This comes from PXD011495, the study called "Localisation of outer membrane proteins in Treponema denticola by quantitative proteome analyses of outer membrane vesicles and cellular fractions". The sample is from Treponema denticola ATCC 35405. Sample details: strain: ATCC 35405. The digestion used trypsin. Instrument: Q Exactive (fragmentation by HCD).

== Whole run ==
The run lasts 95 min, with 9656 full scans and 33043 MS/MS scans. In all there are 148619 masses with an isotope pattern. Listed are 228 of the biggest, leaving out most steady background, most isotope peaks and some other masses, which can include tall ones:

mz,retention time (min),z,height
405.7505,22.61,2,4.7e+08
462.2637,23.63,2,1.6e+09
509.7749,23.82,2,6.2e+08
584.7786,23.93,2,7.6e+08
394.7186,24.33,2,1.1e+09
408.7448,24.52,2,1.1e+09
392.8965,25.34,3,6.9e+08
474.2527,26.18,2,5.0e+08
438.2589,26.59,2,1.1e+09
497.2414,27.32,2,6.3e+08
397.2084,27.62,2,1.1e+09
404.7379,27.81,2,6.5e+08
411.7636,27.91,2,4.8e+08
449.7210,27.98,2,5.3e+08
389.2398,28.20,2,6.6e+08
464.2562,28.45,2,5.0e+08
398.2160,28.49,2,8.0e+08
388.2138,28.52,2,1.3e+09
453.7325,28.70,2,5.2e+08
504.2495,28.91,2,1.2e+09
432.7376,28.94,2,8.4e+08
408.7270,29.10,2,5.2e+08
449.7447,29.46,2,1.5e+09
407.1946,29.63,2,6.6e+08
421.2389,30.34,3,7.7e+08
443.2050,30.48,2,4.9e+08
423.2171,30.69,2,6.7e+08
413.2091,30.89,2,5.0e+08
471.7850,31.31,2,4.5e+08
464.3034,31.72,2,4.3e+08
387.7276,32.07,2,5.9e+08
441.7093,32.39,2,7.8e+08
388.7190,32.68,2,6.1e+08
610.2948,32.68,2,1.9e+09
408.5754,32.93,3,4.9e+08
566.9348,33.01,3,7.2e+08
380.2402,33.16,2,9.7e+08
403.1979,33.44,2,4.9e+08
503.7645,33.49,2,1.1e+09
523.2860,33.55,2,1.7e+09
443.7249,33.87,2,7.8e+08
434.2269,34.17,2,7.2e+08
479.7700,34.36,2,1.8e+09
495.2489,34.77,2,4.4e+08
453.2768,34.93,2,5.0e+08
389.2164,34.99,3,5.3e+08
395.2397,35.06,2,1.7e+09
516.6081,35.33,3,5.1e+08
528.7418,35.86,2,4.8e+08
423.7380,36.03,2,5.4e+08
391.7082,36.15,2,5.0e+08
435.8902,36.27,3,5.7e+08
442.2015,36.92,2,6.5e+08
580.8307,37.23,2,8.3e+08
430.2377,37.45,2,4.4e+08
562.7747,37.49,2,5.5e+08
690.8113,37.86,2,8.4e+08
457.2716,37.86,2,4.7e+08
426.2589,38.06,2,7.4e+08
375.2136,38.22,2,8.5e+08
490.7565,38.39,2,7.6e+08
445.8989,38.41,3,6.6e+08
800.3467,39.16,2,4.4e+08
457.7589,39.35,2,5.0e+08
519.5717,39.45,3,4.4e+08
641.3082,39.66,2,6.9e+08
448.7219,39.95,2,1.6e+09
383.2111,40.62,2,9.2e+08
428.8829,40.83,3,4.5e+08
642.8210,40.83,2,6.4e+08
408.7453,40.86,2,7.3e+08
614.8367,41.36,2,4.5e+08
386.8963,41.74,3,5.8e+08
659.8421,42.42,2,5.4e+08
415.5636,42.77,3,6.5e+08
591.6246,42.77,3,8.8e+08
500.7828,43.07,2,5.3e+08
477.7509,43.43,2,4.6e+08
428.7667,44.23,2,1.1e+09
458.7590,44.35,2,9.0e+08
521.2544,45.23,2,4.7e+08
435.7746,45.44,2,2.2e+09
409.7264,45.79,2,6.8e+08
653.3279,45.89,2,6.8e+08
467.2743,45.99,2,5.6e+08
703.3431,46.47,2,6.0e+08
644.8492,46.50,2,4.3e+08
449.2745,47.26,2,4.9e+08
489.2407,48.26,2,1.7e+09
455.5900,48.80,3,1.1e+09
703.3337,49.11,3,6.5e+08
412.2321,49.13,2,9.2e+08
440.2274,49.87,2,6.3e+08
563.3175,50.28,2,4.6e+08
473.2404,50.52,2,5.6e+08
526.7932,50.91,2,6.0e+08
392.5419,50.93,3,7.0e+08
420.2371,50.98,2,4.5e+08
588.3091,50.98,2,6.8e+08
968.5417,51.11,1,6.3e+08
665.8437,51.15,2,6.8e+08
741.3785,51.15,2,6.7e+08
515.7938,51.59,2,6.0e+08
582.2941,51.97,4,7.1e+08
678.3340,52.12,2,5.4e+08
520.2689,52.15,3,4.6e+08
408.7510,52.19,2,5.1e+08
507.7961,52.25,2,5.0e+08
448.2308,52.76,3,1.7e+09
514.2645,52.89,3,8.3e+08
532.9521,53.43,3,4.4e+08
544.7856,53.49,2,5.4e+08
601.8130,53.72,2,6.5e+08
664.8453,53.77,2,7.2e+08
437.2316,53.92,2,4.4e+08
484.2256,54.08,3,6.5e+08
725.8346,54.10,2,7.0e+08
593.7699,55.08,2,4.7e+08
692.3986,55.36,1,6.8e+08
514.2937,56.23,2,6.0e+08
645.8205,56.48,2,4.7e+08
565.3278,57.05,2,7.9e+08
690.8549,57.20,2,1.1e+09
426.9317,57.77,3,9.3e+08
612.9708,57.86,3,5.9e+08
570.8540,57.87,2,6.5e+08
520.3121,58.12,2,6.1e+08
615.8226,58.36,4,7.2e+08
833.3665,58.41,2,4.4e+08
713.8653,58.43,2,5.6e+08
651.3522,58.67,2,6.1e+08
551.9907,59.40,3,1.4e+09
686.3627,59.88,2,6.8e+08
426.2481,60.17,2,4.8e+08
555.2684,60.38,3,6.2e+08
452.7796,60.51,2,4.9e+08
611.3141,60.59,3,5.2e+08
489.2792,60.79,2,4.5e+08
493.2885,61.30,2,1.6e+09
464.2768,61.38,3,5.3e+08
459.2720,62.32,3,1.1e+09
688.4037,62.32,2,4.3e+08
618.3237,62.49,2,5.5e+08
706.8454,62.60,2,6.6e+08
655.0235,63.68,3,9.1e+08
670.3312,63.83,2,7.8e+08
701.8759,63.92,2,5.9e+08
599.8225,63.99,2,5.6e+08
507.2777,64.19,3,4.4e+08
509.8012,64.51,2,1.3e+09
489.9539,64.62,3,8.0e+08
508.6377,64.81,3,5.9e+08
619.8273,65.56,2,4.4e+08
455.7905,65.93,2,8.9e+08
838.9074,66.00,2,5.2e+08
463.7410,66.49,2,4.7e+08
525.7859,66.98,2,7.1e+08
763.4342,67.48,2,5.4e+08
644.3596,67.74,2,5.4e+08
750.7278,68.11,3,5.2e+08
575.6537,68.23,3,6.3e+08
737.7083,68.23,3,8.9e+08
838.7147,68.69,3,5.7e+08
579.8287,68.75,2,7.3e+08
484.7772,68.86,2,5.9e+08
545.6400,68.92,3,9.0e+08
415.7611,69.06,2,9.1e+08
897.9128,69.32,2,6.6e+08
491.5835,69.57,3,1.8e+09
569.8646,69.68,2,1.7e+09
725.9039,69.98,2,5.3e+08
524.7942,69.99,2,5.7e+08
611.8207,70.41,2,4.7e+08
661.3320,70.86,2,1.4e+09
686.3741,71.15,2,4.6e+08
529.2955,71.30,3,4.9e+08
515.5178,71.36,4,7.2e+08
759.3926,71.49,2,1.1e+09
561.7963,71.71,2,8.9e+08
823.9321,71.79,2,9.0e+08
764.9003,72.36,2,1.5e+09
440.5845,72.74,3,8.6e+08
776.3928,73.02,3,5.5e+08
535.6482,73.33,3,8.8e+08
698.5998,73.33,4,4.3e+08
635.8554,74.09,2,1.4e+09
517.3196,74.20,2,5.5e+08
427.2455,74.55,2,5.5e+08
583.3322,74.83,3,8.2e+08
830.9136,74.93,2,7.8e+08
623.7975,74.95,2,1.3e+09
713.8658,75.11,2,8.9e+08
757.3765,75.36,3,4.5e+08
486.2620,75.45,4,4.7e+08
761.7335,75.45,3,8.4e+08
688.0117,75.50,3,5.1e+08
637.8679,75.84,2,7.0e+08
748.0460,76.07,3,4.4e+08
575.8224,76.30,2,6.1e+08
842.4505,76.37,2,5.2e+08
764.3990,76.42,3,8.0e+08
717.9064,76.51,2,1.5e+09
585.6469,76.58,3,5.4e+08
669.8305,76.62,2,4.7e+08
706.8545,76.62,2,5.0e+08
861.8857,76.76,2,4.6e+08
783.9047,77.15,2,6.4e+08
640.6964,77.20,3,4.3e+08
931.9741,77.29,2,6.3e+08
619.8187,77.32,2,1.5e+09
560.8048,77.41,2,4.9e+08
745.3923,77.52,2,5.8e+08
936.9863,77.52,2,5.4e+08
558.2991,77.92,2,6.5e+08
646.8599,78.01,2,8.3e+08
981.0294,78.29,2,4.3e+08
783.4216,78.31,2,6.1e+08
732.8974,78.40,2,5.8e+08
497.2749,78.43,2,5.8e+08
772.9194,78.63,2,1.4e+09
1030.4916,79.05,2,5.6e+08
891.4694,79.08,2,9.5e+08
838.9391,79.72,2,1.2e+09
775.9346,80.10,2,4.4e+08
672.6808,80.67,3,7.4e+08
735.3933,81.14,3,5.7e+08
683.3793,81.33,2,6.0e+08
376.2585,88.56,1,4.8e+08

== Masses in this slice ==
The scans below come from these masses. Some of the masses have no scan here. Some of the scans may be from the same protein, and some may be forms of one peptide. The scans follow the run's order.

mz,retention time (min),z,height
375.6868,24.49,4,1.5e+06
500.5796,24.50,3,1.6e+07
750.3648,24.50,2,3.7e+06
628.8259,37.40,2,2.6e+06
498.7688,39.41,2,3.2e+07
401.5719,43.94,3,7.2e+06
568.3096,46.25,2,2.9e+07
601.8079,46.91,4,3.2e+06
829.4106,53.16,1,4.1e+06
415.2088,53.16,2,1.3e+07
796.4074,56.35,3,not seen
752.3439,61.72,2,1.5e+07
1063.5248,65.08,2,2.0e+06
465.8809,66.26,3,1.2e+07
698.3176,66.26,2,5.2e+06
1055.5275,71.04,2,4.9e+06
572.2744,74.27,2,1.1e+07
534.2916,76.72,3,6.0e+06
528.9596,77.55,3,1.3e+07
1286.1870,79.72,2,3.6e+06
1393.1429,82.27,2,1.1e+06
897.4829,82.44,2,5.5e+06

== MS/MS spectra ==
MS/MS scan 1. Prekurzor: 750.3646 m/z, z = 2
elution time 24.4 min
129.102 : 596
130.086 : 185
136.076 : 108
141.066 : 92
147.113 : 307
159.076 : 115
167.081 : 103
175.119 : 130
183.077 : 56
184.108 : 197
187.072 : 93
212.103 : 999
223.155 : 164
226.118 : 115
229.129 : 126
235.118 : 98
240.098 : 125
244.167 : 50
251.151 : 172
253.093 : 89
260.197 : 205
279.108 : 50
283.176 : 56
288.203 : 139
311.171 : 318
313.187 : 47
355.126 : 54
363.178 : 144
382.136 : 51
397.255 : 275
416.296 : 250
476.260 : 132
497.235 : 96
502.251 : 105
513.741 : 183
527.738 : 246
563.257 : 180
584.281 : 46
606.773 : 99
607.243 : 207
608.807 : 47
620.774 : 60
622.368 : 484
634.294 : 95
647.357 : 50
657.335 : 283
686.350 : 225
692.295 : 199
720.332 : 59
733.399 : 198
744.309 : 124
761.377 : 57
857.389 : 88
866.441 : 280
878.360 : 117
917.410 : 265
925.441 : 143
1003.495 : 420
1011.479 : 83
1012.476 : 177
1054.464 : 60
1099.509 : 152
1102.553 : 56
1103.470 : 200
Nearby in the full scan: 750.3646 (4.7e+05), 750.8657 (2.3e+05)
Peak annotations:
147.11	y1 +K
260.20	y2 +I
397.26	y3 +H
622.37	y5 +PQ
866.44	y7 +DE
1003.50	y8 +H
502.25	y8++
1102.55	y9 +V
608.81	y10++ +N
657.34	y11++ +P
187.07	b2 +GE
497.24	b5 +PNV
634.29	b6 +H
878.36	b8 +DE
1103.47	b10 +PQ
620.77	b11++ +H
129.10	y1-H2O
130.09	y1-NH3
733.40	y6-H2O
159.08	a2
311.17	int. PNV
363.18	int. PQH
382.14	int. HDE
476.26	int. PQHI
563.26	int. PNVHD
692.30	int. PNVHDE
Putative peptide: GEPNVHDEPQHIK
How sure: 99%

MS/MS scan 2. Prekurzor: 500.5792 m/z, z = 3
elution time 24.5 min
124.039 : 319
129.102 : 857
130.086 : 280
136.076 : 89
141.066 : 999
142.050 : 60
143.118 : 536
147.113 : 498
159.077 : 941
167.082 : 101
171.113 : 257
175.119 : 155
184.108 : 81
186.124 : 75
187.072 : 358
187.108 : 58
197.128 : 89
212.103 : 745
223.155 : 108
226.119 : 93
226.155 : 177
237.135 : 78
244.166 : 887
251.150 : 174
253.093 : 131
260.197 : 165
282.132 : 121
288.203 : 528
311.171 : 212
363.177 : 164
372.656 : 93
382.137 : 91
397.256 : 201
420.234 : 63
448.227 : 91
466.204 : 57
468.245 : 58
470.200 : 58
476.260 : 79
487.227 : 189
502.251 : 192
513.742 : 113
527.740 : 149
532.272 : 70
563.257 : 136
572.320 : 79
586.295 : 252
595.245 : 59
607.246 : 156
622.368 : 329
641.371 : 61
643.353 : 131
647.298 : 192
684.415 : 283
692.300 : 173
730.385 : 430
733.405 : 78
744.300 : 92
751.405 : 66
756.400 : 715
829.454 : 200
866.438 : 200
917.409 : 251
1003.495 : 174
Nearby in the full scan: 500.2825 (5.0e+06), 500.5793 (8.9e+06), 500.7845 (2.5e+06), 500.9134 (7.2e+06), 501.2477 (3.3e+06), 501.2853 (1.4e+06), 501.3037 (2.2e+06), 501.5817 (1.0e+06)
The same neutral mass as scan 1, at another charge and at about the same time. Shared peaks include scan 1's b2, y1, y2, y3, y5, y7, y8 and y8++.
Peak annotations:
147.11	y1 +K
260.20	y2 +I
397.26	y3 +H
622.37	y5 +PQ
751.41	y6 +E
866.44	y7 +D
1003.50	y8 +H
502.25	y8++
187.07	b2 +GE
129.10	y1-H2O
130.09	y1-NH3
733.41	y6-H2O
159.08	a2
311.17	int. PNV
363.18	int. PQH
382.14	int. HDE
448.23	int. PNVH
466.20	int. NVHD
476.26	int. PQHI
563.26	int. PNVHD
692.30	int. PNVHDE
Putative peptide: GEPNVHDEPQHIK
How sure: 99%
Probably co-isolated: GIVSAGRDPK (2+), giving b2 171.11, y2 244.17, b7 641.37, y6 643.35, y7 730.39, b8 756.40, y8 829.45

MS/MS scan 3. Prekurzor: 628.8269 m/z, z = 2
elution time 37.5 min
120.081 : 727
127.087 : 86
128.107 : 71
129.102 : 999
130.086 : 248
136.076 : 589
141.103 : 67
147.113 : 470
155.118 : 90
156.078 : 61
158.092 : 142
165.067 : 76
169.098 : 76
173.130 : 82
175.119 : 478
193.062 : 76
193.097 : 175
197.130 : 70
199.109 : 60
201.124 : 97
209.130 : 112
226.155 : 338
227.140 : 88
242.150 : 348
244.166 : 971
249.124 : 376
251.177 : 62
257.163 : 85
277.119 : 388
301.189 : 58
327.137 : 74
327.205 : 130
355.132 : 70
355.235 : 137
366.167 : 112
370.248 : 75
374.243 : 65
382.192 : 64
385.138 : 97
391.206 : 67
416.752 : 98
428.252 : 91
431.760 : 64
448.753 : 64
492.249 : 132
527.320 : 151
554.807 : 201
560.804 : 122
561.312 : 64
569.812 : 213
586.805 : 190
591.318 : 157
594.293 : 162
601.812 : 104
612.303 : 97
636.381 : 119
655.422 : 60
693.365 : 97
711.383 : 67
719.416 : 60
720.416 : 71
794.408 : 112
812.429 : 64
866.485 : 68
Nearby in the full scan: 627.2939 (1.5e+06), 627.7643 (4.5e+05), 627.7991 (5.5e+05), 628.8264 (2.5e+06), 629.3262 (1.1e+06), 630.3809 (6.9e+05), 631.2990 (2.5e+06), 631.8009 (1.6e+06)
Peak annotations: nothing assigned
Putative peptide: not identified

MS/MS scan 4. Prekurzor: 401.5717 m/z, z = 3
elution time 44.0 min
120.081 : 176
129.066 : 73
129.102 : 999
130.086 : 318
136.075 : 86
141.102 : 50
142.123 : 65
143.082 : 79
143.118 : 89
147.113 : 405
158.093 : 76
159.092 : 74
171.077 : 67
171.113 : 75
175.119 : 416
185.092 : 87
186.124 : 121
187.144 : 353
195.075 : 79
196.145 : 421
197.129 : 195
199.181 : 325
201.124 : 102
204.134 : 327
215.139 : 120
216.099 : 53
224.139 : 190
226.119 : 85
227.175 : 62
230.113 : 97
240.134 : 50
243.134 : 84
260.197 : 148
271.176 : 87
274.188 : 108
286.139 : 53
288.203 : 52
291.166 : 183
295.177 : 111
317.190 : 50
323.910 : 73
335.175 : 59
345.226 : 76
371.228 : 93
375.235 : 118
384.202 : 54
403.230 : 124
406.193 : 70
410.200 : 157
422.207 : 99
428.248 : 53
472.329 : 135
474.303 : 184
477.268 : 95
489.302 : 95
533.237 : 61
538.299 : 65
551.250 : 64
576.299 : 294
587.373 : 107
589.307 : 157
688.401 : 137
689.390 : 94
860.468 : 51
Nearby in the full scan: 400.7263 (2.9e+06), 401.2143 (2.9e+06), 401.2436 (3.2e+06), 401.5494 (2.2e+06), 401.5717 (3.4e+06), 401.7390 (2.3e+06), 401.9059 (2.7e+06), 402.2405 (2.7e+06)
Peak annotations:
147.11	y1 +K
260.20	y2 +L
489.30	y4 +TQ
860.47	y7 +ELE
215.14	b2 +TI
129.10	y1-H2O
130.09	y1-NH3
371.23	y3-NH3
197.13	b2-H2O
187.14	a2
Putative peptide: TIKELETQLK
How sure: 80%

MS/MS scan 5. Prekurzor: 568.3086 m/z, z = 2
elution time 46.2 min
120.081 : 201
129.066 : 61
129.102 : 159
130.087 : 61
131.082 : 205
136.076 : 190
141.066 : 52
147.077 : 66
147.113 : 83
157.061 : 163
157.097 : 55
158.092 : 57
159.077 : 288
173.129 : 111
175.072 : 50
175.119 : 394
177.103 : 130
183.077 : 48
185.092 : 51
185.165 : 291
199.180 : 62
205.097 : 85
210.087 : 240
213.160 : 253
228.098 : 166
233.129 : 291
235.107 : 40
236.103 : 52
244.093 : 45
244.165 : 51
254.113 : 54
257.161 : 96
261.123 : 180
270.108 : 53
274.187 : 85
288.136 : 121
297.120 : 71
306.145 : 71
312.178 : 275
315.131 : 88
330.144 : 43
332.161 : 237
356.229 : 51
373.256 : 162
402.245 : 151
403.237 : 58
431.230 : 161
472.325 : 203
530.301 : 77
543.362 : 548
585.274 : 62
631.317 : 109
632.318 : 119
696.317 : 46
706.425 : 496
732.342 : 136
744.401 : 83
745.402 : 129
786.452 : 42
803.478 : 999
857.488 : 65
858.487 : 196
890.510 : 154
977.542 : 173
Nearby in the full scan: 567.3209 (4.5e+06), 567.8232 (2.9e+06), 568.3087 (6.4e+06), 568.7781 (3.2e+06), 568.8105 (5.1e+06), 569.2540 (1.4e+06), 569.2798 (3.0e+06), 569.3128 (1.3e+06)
Peak annotations:
175.12	y1 +R
274.19	y2 +V
373.26	y3 +V
472.33	y4 +V
543.36	y5 +A
706.43	y6 +Y
803.48	y7 +P
402.25	y7++
890.51	y8 +S
977.54	y9 +S
159.08	b2 +AS
158.09	y1-NH3
257.16	y2-NH3
356.23	y3-NH3
786.45	y7-NH3
141.07	b2-H2O
228.10	b3-H2O
315.13	b4-H2O
131.08	a2
147.08	int. SS-CO
157.06	int. SS-H2O
157.10	int. SP-CO
175.07	int. SS
185.09	int. SP
233.13	int. PY-CO
235.11	int. YA
261.12	int. PY
332.16	int. PYA
431.23	int. PYAV
530.30	int. PYAVV
136.08	imm. Y
Putative peptide: ASSSPYAVVVR
How sure: 99%

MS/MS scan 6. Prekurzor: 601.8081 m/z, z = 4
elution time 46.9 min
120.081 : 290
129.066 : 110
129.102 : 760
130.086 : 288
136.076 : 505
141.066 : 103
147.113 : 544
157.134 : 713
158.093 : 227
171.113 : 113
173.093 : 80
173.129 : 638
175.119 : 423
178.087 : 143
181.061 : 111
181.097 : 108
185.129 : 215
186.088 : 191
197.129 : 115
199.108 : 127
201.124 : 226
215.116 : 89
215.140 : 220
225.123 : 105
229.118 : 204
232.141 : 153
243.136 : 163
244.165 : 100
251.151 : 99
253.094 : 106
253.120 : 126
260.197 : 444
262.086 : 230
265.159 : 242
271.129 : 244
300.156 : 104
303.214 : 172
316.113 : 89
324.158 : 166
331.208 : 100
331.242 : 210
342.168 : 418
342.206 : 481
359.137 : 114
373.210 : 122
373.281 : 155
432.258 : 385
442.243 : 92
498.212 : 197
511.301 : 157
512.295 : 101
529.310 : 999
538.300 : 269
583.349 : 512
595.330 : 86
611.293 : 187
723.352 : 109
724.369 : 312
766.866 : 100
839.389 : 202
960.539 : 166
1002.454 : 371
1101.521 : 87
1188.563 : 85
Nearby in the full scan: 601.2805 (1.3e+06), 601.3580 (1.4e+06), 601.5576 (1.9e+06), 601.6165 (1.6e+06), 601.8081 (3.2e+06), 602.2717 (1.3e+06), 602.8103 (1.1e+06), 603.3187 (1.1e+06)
Peak annotations:
175.12	y1 +R
232.14	y2 +G
331.21	y3 +V
432.26	y4 +T
529.31	y5 +P
265.16	y5++
262.09	b2 +NM(ox)
498.21	b4 +VH
611.29	b5 +I
723.35	b13++
766.87	b14++ +S
158.09	y1-NH3
215.12	y2-NH3
511.30	y5-H2O
Putative peptide: NM(ox)VHIILNNGAHDSVGGQPTVGR picked at isotope +2
How sure: 98%

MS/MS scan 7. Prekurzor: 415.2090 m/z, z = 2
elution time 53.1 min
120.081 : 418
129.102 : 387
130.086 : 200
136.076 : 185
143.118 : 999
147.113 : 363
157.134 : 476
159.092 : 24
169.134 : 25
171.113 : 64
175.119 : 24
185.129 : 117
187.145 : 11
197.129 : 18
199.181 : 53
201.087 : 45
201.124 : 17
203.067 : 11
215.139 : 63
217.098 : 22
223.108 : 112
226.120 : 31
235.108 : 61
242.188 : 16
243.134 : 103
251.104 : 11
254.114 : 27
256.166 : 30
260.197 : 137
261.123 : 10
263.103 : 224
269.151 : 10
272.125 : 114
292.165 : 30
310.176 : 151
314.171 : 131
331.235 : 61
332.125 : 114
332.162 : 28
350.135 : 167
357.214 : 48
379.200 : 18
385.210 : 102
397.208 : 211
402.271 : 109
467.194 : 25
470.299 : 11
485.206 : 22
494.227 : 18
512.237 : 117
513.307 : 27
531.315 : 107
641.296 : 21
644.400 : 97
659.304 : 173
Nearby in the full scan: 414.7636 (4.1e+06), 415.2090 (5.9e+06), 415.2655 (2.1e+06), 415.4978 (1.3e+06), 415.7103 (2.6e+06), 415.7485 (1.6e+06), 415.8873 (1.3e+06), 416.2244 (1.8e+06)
Peak annotations:
147.11	y1 +K
310.18	y2 +Y
397.21	y3 +S
512.24	y4 +D
659.30	y5 +F
171.11	b2 +GI
129.10	y1-H2O
130.09	y1-NH3
292.17	y2-H2O
379.20	y3-H2O
494.23	y4-H2O
641.30	y5-H2O
143.12	a2
203.07	int. DS
223.11	int. SY-CO
235.11	int. FD-CO
251.10	int. SY
263.10	int. FD
332.13	int. FDS-H2O
350.14	int. FDS
120.08	imm. F
136.08	imm. Y
Putative peptide: GIFDSYK
How sure: 90%
Probably co-isolated: ALIEAALK (2+), giving b2 185.13, y2 260.20, y3 331.24, y4 402.27, y5 531.32, y6 644.40

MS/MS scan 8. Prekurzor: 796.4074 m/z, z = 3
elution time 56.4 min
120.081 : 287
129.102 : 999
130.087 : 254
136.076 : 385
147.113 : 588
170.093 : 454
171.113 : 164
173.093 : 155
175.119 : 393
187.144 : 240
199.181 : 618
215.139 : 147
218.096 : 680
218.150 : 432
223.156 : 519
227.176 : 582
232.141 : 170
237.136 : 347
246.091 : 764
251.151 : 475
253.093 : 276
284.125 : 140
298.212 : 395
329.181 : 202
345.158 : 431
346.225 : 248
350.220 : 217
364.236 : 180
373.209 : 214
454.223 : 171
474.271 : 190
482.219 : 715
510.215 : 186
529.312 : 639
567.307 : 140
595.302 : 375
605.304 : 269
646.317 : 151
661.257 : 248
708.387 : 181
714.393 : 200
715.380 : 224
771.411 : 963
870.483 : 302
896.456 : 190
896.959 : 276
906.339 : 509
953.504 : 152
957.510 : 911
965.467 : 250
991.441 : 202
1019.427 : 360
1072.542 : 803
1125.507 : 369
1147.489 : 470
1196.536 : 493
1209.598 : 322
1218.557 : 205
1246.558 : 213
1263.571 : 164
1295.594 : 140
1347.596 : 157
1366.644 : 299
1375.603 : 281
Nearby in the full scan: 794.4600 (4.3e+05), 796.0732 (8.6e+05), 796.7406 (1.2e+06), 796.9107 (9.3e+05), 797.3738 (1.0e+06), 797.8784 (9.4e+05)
Peak annotations:
175.12	y1 +R
232.14	y2 +G
529.31	y5 +PTV
714.39	y7 +GQ
771.41	y8 +G
870.48	y9 +V
957.51	y10 +S
1072.54	y11 +D
1209.60	y12 +H
605.30	y12++
896.46	y18++
246.09	b2 +NM
345.16	b3 +V
482.22	b4 +H
595.30	b5 +I
708.39	b6 +I
218.10	a2
454.22	a4
567.31	a5
350.22	int. VHI
364.24	int. HII
896.96	y18++ iso1
Putative peptide: NMVHIILNNGAHDSVGGQPTVGR picked at isotope +1
How sure: 80%
Alternatives: NMVHIILNN(deam)GAHDSVGGQPTVGR [15%]
Deamidation and a 13C precursor both add about 1 Da.

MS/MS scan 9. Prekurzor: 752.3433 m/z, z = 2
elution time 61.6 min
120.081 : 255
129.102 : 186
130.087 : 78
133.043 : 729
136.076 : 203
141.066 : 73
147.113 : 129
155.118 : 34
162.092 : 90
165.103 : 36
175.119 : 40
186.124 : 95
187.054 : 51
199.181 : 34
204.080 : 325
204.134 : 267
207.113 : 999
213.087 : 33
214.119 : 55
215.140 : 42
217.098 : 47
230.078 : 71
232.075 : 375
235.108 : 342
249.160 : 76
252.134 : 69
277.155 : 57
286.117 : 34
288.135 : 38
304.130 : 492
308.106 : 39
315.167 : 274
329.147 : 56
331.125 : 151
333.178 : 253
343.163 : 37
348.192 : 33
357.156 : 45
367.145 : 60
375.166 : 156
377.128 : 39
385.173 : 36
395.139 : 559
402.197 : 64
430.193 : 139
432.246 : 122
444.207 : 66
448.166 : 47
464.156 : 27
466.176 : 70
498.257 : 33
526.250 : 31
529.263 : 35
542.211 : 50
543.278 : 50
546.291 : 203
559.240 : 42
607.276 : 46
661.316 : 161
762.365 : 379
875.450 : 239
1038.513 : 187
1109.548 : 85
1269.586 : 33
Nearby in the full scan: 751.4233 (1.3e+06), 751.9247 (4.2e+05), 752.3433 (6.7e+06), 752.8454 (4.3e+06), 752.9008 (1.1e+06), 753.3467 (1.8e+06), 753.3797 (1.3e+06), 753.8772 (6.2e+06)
Peak annotations:
147.11	y1 +K
204.13	y2 +G
333.18	y3 +E
432.25	y4 +V
546.29	y5 +N
661.32	y6 +D
762.37	y7 +T
875.45	y8 +I
1038.51	y9 +Y
1109.55	y10 +A
1269.59	y11 +C(cam)
235.11	b2 +SF
395.14	b3 +C(cam)
466.18	b4 +A
129.10	y1-H2O
130.09	y1-NH3
186.12	y2-H2O
315.17	y3-H2O
529.26	y5-NH3
217.10	b2-H2O
377.13	b3-H2O
448.17	b4-H2O
207.11	a2
367.15	a3
204.08	int. C(cam)A-CO
214.12	int. NV
215.14	int. IT
230.08	int. DN
232.08	int. C(cam)A
249.16	int. YI-CO
277.16	int. YI
308.11	int. FC(cam)
329.15	int. DNV
331.13	int. TDN
343.16	int. NVE
348.19	int. AYI
430.19	int. TDNV
444.21	int. ITDN
542.21	int. FC(cam)AY
120.08	imm. F
133.04	imm. C(cam)
136.08	imm. Y
Putative peptide: SFC(cam)AYITDNVEGK
How sure: 99%

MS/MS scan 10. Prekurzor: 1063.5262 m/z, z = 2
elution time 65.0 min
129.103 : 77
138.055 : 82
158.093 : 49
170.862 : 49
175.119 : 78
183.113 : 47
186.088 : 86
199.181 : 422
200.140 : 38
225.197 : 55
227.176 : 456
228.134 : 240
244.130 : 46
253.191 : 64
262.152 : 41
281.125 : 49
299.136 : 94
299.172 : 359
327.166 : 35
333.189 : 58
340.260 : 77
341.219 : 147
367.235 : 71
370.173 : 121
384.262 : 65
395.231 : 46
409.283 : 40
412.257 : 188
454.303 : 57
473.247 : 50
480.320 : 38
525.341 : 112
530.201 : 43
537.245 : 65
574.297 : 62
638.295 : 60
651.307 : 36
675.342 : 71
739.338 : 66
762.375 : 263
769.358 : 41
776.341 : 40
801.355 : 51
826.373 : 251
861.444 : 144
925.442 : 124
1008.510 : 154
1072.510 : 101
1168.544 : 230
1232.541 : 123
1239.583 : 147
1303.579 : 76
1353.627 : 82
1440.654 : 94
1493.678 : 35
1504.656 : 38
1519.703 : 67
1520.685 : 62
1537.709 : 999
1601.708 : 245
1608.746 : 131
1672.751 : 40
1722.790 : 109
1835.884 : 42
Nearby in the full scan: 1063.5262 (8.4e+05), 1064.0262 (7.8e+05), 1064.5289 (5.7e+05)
Peak annotations:
175.12	y1 +R
262.15	y2 +S
333.19	y3 +A
537.25	y5 +GM(ox)
638.30	y6 +T
739.34	y7 +T
826.37	y8 +S
925.44	y9 +V
1072.51	y10 +F
1232.54	y11 +C(cam)
1303.58	y12 +A
1504.66	y14 +SN
1601.71	y15 +P
801.36	y15++
1672.75	y16 +A
227.18	b2 +II
340.26	b3 +L
454.30	b4 +N
525.34	b5 +A
158.09	y1-NH3
473.25	y5-CH4SO
574.30	y6-CH4SO
675.34	y7-CH4SO
762.38	y8-CH4SO
861.44	y9-CH4SO
1008.51	y10-CH4SO
1168.54	y11-CH4SO
1239.58	y12-CH4SO
1353.63	y13-CH4SO
1440.65	y14-CH4SO
1537.71	y15-CH4SO
769.36	y15-CH4SO++
1608.75	y16-CH4SO
1722.79	y17-CH4SO
1835.88	y18-CH4SO
199.18	a2
281.13	int. PSN-H2O
299.14	int. PSN
299.17	int. LNA
341.22	int. ILN
370.17	int. NAPS
412.26	int. ILNA
530.20	int. PSNAC(cam)
Putative peptide: IILNAPSNAC(cam)FVSTTGM(ox)ASR
How sure: 99%

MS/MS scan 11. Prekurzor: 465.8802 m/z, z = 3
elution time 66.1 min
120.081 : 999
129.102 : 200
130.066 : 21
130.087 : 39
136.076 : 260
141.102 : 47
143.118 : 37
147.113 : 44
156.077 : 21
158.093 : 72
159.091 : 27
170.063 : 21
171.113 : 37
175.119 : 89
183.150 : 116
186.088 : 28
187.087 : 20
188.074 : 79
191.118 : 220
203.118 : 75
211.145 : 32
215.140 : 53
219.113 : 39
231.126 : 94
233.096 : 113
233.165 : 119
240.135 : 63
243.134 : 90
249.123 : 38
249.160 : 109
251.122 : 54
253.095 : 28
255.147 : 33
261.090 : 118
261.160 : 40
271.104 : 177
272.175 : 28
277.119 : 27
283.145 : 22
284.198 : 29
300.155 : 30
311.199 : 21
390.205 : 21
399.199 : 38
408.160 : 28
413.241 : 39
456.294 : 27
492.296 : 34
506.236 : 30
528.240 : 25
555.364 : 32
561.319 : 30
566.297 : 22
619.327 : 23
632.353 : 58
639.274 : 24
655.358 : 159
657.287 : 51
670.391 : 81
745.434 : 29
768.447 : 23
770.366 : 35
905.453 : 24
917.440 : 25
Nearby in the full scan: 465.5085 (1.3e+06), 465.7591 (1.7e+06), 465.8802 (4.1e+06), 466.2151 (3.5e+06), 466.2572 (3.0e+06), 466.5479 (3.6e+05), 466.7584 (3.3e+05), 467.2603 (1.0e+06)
Peak annotations:
271.10	y2 +HD
399.20	y3 +K
528.24	y4 +E
657.29	y5 +E
770.37	y6 +L
917.44	y7 +F
219.11	b2 +AF
253.10	y2-H2O
639.27	y5-H2O
191.12	a2
390.21	int. EFL
408.16	int. FME
120.08	imm. F
Putative peptide: AFMEFLEEKHD
How sure: 99%

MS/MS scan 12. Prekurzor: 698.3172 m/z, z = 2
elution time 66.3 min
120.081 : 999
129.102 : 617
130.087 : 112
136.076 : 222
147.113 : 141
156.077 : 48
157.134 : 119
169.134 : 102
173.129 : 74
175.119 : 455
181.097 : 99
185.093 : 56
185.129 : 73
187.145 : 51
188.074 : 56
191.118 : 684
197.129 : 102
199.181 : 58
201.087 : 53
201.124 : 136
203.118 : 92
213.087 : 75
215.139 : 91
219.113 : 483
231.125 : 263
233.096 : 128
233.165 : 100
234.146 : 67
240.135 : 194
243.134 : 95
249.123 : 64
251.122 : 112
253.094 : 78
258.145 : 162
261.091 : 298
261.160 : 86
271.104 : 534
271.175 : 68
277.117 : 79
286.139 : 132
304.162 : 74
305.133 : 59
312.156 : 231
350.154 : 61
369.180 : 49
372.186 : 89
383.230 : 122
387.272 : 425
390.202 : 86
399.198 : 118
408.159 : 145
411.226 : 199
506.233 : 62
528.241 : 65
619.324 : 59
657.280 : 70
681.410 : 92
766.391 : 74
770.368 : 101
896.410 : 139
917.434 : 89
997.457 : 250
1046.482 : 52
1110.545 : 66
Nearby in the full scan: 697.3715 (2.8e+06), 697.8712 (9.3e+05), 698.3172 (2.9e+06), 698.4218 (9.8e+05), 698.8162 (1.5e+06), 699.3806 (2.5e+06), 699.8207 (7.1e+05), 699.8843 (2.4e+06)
Same neutral mass as scan 11, at another charge and at about the same time. Recurring here: scan 11's b2, y2, y3, y4, y5, y6 and y7.
Peak annotations:
271.10	y2 +HD
399.20	y3 +K
528.24	y4 +E
657.28	y5 +E
770.37	y6 +L
917.43	y7 +F
1046.48	y8 +E
219.11	b2 +AF
350.15	b3 +M
253.09	y2-H2O
191.12	a2
390.20	int. EFL
408.16	int. FME
120.08	imm. F
Putative peptide: AFMEFLEEKHD
How sure: 99%

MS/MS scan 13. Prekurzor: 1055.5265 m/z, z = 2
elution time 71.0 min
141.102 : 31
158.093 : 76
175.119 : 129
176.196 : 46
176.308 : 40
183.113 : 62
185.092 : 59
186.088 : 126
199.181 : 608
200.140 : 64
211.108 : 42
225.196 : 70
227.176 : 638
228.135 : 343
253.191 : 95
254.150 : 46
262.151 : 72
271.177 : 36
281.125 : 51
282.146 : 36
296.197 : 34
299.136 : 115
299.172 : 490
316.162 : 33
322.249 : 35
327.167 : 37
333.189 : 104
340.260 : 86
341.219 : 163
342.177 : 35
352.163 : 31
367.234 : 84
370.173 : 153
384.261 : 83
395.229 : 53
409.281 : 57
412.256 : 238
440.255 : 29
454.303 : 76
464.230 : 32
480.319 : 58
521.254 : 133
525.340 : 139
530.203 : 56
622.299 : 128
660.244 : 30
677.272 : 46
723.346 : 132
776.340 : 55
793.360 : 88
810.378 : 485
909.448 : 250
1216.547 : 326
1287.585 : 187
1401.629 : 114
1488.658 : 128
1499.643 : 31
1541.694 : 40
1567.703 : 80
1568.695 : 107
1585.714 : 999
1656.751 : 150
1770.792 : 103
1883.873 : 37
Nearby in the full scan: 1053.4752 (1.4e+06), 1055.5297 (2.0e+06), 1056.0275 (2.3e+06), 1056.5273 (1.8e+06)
Compared with scan 10, this peptide measures about 16.00 Da lighter. Shared peaks include scan 10's b2, b3, b4, b5, y1, y2 and y3. Moved by the same mass: scan 10's y5 to 521.25, y6 to 622.30, y7 to 723.35, y8 to 810.38, y9 to 909.45.
Peak annotations:
175.12	y1 +R
262.15	y2 +S
333.19	y3 +A
464.23	y4 +M
521.25	y5 +G
622.30	y6 +T
723.35	y7 +T
810.38	y8 +S
909.45	y9 +V
1216.55	y11 +C(cam)F
1287.59	y12 +A
1401.63	y13 +N
1488.66	y14 +S
1585.71	y15 +P
793.36	y15++
1656.75	y16 +A
1770.79	y17 +N
1883.87	y18 +L
227.18	b2 +II
340.26	b3 +L
454.30	b4 +N
525.34	b5 +A
158.09	y1-NH3
316.16	y3-NH3
1567.70	y15-H2O
1568.70	y15-NH3
322.25	b3-H2O
199.18	a2
185.09	int. PS
186.09	int. NA
200.14	int. LN-CO
228.14	int. LN
281.13	int. PSN-H2O
299.14	int. PSN
299.17	int. LNA
341.22	int. ILN
370.17	int. NAPS
412.26	int. ILNA
530.20	int. PSNAC(cam)
677.27	int. PSNAC(cam)F
Putative peptide: IILNAPSNAC(cam)FVSTTGMASR
How sure: 99%

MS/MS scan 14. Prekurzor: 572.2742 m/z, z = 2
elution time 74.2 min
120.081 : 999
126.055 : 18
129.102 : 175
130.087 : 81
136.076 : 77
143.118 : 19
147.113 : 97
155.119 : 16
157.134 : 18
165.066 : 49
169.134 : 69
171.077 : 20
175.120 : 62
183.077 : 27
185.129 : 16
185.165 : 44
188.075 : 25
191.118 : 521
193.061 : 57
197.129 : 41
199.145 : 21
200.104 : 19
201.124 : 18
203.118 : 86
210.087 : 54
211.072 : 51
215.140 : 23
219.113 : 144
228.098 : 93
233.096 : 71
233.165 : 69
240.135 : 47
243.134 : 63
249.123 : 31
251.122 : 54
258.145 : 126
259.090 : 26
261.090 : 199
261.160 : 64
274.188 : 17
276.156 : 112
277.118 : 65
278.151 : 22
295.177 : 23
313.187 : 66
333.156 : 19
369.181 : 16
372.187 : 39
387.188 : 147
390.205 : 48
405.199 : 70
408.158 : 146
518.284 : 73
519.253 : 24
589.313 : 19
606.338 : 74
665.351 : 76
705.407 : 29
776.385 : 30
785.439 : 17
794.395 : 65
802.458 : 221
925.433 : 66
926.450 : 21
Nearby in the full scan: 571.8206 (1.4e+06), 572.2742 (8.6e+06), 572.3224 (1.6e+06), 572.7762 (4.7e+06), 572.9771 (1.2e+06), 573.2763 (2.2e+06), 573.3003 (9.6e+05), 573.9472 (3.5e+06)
Relative to scan 11, the neutral mass is about 252.08 Da lighter. Shared peaks include scan 11's b2. Shifted by that mass: that scan's y3 to 147.11 (y1 here), y4 to 276.16 (y2 here), y5 to 405.20 (y3 here), y6 to 518.28 (y4 here), y7 to 665.35 (y5 here).
Peak annotations:
147.11	y1 +K
276.16	y2 +E
405.20	y3 +E
518.28	y4 +L
665.35	y5 +F
794.40	y6 +E
925.43	y7 +M
219.11	b2 +AF
129.10	y1-H2O
130.09	y1-NH3
258.15	y2-H2O
387.19	y3-H2O
776.39	y6-H2O
191.12	a2
215.14	int. LE-CO
233.10	int. ME-CO
233.17	int. FL-CO
243.13	int. LE
249.12	int. EF-CO
261.09	int. ME
261.16	int. FL
277.12	int. EF
390.21	int. EFL
408.16	int. FME
120.08	imm. F
Putative peptide: AFMEFLEEK
How sure: 99%

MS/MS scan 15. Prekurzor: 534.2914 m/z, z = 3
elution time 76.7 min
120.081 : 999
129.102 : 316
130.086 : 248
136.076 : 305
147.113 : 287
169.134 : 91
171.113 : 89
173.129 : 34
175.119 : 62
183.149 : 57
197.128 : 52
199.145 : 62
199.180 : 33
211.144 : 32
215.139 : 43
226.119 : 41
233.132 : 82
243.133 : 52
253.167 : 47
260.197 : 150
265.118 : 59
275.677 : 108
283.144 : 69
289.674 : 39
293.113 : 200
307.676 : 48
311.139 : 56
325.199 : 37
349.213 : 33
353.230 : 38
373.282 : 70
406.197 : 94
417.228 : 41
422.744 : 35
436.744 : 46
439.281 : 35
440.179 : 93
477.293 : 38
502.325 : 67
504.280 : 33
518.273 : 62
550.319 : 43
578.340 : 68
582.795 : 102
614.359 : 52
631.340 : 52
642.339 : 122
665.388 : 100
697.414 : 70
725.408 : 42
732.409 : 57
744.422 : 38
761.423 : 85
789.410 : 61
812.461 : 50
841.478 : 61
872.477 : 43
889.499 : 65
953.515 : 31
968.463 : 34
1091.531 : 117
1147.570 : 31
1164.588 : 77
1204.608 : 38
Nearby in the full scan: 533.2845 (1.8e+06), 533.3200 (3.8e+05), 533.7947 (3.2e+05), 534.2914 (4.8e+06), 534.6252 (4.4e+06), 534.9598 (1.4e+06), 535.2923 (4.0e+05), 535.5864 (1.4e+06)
Peak annotations:
147.11	y1 +K
260.20	y2 +L
373.28	y3 +L
502.33	y4 +E
665.39	y5 +Y
812.46	y6 +F
417.23	b3 +M(ox)IR
642.34	b5 +PQ
789.41	b6 +F
129.10	y1-H2O
130.09	y1-NH3
197.13	b2-CH4SO
353.23	b3-CH4SO
578.34	b5-CH4SO
725.41	b6-CH4SO
872.48	b7-CH4SO
1164.59	b9-CH4SO
233.13	a2
215.14	int. EL-CO
226.12	int. PQ
243.13	int. EL
265.12	int. YE-CO
283.14	int. FY-CO
293.11	int. YE
311.14	int. FY
406.20	int. YEL
440.18	int. FYE
120.08	imm. F
136.08	imm. Y
Putative peptide: M(ox)IRPQFFYELLK
How sure: 99%

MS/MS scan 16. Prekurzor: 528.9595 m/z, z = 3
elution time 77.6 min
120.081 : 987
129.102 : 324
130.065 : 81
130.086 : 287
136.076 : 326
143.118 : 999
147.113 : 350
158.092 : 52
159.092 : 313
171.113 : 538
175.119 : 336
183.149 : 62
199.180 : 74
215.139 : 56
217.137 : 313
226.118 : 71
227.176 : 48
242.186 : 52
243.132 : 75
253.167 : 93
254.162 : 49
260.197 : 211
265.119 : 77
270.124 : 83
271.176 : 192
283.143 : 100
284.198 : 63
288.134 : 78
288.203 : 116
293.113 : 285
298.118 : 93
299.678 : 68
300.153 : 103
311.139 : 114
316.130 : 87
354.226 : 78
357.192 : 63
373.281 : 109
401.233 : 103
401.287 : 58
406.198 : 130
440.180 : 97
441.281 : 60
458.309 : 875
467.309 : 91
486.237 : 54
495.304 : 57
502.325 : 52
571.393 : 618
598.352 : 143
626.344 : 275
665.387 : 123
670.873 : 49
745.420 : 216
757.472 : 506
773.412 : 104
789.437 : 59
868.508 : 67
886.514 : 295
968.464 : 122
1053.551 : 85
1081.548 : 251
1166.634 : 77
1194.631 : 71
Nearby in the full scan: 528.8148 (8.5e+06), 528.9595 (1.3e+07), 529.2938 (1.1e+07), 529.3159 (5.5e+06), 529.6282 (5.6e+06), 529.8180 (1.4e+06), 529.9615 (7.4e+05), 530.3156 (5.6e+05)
Relative to scan 15, the neutral mass is about 16.00 Da lighter. The peaks in common include that scan's y1, y2, y3, y4 and y5. Shifted by that mass: that scan's b3 to 401.23, b5 to 626.34, b6 to 773.41.
Peak annotations:
147.11	y1 +K
260.20	y2 +L
373.28	y3 +L
502.33	y4 +E
665.39	y5 +Y
670.87	y10++
401.23	b3 +MIR
626.34	b5 +PQ
773.41	b6 +F
129.10	y1-H2O
130.09	y1-NH3
242.19	y2-H2O
1166.63	y9-H2O
217.14	a2
598.35	a5
745.42	a6
406.20	int. YEL
440.18	int. FYE
495.30	int. IRPQ
120.08	imm. F
136.08	imm. Y
Putative peptide: MIRPQFFYELLK
How sure: 99%

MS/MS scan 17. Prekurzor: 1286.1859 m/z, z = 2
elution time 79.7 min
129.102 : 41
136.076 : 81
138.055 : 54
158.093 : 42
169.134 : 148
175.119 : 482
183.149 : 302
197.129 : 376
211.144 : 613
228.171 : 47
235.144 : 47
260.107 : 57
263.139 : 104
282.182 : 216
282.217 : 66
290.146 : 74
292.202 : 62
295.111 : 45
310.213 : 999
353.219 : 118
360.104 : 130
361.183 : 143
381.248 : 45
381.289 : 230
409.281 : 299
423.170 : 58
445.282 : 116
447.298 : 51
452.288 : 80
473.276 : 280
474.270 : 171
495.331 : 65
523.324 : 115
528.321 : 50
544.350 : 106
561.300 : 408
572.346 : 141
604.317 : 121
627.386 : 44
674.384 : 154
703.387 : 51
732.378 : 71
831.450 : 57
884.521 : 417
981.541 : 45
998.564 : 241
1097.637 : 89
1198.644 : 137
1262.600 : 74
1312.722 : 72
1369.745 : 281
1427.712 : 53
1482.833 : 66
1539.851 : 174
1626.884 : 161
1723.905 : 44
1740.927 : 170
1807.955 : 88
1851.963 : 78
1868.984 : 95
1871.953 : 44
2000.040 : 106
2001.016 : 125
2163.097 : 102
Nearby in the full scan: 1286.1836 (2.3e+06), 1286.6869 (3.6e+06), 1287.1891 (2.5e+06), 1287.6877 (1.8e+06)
Peak annotations:
175.12	y1 +R
290.15	y2 +D
361.18	y3 +A
474.27	y4 +L
561.30	y5 +S
674.38	y6 +L
884.52	y8 +PL
998.56	y9 +N
1097.64	y10 +V
1312.72	y12 +NT
1369.75	y13 +G
1482.83	y14 +L
1539.85	y15 +G
1626.88	y16 +S
1740.93	y17 +N
1868.98	y18 +Q
2000.04	y19 +M
2163.10	y20 +Y
197.13	b2 +VP
310.21	b3 +L
409.28	b4 +V
572.35	b5 +Y
703.39	b6 +M
831.45	b7 +Q
158.09	y1-NH3
981.54	y9-NH3
1723.91	y17-NH3
1851.96	y18-NH3
292.20	b3-H2O
169.13	a2
282.22	a3
381.29	a4
544.35	a5
183.15	int. PL-CO
211.14	int. PL
235.14	int. VY-CO
260.11	int. MQ
263.14	int. VY
295.11	int. YM
423.17	int. YMQ
473.28	int. PLVY
604.32	int. PLVYM
732.38	int. PLVYMQ
136.08	imm. Y
Putative peptide: VPLVYMQNSGLGNTVNPLLSLADR
How sure: 99%

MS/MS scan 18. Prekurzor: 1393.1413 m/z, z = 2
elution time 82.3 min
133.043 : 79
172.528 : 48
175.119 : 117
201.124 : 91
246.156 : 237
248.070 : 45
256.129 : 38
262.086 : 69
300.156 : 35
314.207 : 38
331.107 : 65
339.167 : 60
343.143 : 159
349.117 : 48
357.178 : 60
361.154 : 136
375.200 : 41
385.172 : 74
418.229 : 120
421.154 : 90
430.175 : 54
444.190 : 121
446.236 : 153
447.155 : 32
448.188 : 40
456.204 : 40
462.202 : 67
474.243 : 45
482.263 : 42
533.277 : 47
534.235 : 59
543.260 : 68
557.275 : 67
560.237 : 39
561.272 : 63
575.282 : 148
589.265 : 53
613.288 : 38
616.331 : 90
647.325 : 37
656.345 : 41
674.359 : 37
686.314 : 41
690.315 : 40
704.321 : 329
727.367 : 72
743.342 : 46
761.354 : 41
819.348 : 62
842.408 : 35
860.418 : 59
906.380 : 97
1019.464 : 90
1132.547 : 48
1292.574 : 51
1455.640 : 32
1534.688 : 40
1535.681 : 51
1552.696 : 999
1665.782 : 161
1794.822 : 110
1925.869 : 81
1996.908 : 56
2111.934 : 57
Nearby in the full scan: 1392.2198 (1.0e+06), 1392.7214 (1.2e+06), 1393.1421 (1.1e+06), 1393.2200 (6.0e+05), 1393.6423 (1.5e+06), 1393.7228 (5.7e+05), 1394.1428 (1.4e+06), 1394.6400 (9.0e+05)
Peak annotations:
175.12	y1 +R
246.16	y2 +A
375.20	y3 +E
446.24	y4 +A
575.28	y5 +E
704.32	y6 +E
819.35	y7 +D
906.38	y8 +S
1019.46	y9 +L
1132.55	y10 +I
1292.57	y11 +C(cam)
1455.64	y12 +Y
1552.70	y13 +P
1665.78	y14 +I
1794.82	y15 +E
1925.87	y16 +M
1996.91	y17 +A
2111.93	y18 +D
201.12	b2 +VT
361.15	b3 +C(cam)
448.19	b4 +S
561.27	b5 +L
674.36	b6 +L
860.42	b8 +DA
686.31	y6-H2O
1534.69	y13-H2O
1535.68	y13-NH3
343.14	b3-H2O
430.18	b4-H2O
543.26	b5-H2O
656.35	b6-H2O
842.41	b8-H2O
533.28	a5
248.07	int. C(cam)S
262.09	int. TC(cam)
300.16	int. LDA
314.21	int. SLL
331.11	int. TC(cam)S-H2O
349.12	int. TC(cam)S
421.15	int. PYC(cam)
447.16	int. DAME
462.20	int. TC(cam)SL
534.24	int. IPYC(cam)
647.33	int. PYC(cam)IL
133.04	imm. C(cam)
Putative peptide: VTC(cam)SLLDAMEIPYC(cam)ILSDEEAEAR
How sure: 99%

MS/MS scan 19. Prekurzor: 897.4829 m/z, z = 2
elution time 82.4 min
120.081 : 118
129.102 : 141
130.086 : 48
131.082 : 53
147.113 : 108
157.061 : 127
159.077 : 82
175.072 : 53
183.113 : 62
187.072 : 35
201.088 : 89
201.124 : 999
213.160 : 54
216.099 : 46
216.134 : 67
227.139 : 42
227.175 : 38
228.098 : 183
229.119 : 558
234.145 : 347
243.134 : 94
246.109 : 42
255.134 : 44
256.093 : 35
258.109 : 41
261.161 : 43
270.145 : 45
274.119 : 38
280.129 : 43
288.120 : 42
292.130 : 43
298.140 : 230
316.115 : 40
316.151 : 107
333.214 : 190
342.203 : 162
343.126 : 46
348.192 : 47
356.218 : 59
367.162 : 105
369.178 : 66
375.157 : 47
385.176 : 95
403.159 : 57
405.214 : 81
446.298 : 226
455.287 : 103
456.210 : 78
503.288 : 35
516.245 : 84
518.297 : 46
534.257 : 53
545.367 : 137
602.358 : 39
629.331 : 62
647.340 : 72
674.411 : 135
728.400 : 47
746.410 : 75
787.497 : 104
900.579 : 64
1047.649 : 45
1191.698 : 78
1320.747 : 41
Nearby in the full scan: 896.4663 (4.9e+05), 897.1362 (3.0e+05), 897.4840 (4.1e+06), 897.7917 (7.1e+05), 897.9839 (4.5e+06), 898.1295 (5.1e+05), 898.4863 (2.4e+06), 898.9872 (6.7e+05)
Peak annotations:
147.11	y1 +K
234.15	y2 +S
333.21	y3 +V
446.30	y4 +L
545.37	y5 +V
674.41	y6 +E
787.50	y7 +I
900.58	y8 +L
1047.65	y9 +F
1191.70	y11 +GS
1320.75	y12 +E
229.12	b2 +DL
316.15	b3 +S
129.10	y1-H2O
130.09	y1-NH3
216.13	y2-H2O
298.14	b3-H2O
385.18	b4-H2O
456.21	b5-H2O
201.12	a2
131.08	int. SA-CO
157.06	int. SS-H2O
159.08	int. SA
175.07	int. SS
187.07	int. EG
201.09	int. AE
213.16	int. VL
227.18	int. LI
228.10	int. SSA-H2O
243.13	int. IE
246.11	int. SSA
258.11	int. AEG
261.16	int. FL
274.12	int. GSF-H2O
288.12	int. SAE
292.13	int. GSF
342.20	int. IEV
348.19	int. SFL
356.22	int. LIE
405.21	int. GSFL
455.29	int. LIEV
503.29	int. FLIE
120.08	imm. F
Putative peptide: DLSSAEGSFLIEVLVSK
How sure: 99%

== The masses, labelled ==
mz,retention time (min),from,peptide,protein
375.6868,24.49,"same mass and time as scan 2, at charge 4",GEPNVHDEPQHIK,"Phosphonopyruvate decarboxylase, putative (Q73MU3)"
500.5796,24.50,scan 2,GEPNVHDEPQHIK,"Phosphonopyruvate decarboxylase, putative (Q73MU3)"
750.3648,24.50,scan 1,GEPNVHDEPQHIK,"Phosphonopyruvate decarboxylase, putative (Q73MU3)"
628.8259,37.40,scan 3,unknown,-
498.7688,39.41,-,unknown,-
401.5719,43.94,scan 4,TIKELETQLK (uncertain),"Phosphonopyruvate decarboxylase, putative (Q73MU3), if the peptide is right"
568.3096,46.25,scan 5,ASSSPYAVVVR,"Phosphonopyruvate decarboxylase, putative (Q73MU3)"
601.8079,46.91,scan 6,NM(ox)VHIILNNGAHDSVGGQPTVGR picked at isotope +2,"Phosphonopyruvate decarboxylase, putative (Q73MU3)"
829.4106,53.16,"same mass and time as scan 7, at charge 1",GIFDSYK,"Phosphonopyruvate decarboxylase, putative (Q73MU3)"
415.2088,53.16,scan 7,GIFDSYK,"Phosphonopyruvate decarboxylase, putative (Q73MU3)"
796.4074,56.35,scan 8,NMVHIILNNGAHDSVGGQPTVGR picked at isotope +1 (uncertain),"Phosphonopyruvate decarboxylase, putative (Q73MU3)"
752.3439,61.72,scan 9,SFC(cam)AYITDNVEGK,"Phosphonopyruvate decarboxylase, putative (Q73MU3)"
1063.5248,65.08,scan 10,IILNAPSNAC(cam)FVSTTGM(ox)ASR,"Phosphonopyruvate decarboxylase, putative (Q73MU3)"
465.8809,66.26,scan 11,AFMEFLEEKHD,"Phosphonopyruvate decarboxylase, putative (Q73MU3)"
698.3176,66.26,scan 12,AFMEFLEEKHD,"Phosphonopyruvate decarboxylase, putative (Q73MU3)"
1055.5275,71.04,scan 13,IILNAPSNAC(cam)FVSTTGMASR,"Phosphonopyruvate decarboxylase, putative (Q73MU3)"
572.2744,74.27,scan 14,AFMEFLEEK,"Phosphonopyruvate decarboxylase, putative (Q73MU3)"
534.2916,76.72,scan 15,M(ox)IRPQFFYELLK,"Phosphonopyruvate decarboxylase, putative (Q73MU3)"
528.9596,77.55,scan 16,MIRPQFFYELLK,"Phosphonopyruvate decarboxylase, putative (Q73MU3)"
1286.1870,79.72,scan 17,VPLVYMQNSGLGNTVNPLLSLADR,"Phosphonopyruvate decarboxylase, putative (Q73MU3)"
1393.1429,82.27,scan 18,VTC(cam)SLLDAMEIPYC(cam)ILSDEEAEAR,"Phosphonopyruvate decarboxylase, putative (Q73MU3)"
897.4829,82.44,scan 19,DLSSAEGSFLIEVLVSK,"Phosphonopyruvate decarboxylase, putative (Q73MU3)"

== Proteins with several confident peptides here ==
- Scans 1, 2, 5, 6, 7, 8, 9, 10, 11, 12, 13, 14, 15, 16, 17, 18 and 19: 12 peptides of Phosphonopyruvate decarboxylase, putative (TDE_1414, Q73MU3). These scans cover residues 1-12, 29-41, 66-89, 104-116, 120-143, 155-165, 167-173, 193-212, 280-302, 333-349 and 368-378 of its 378 residues. Scan 4 may belong here too.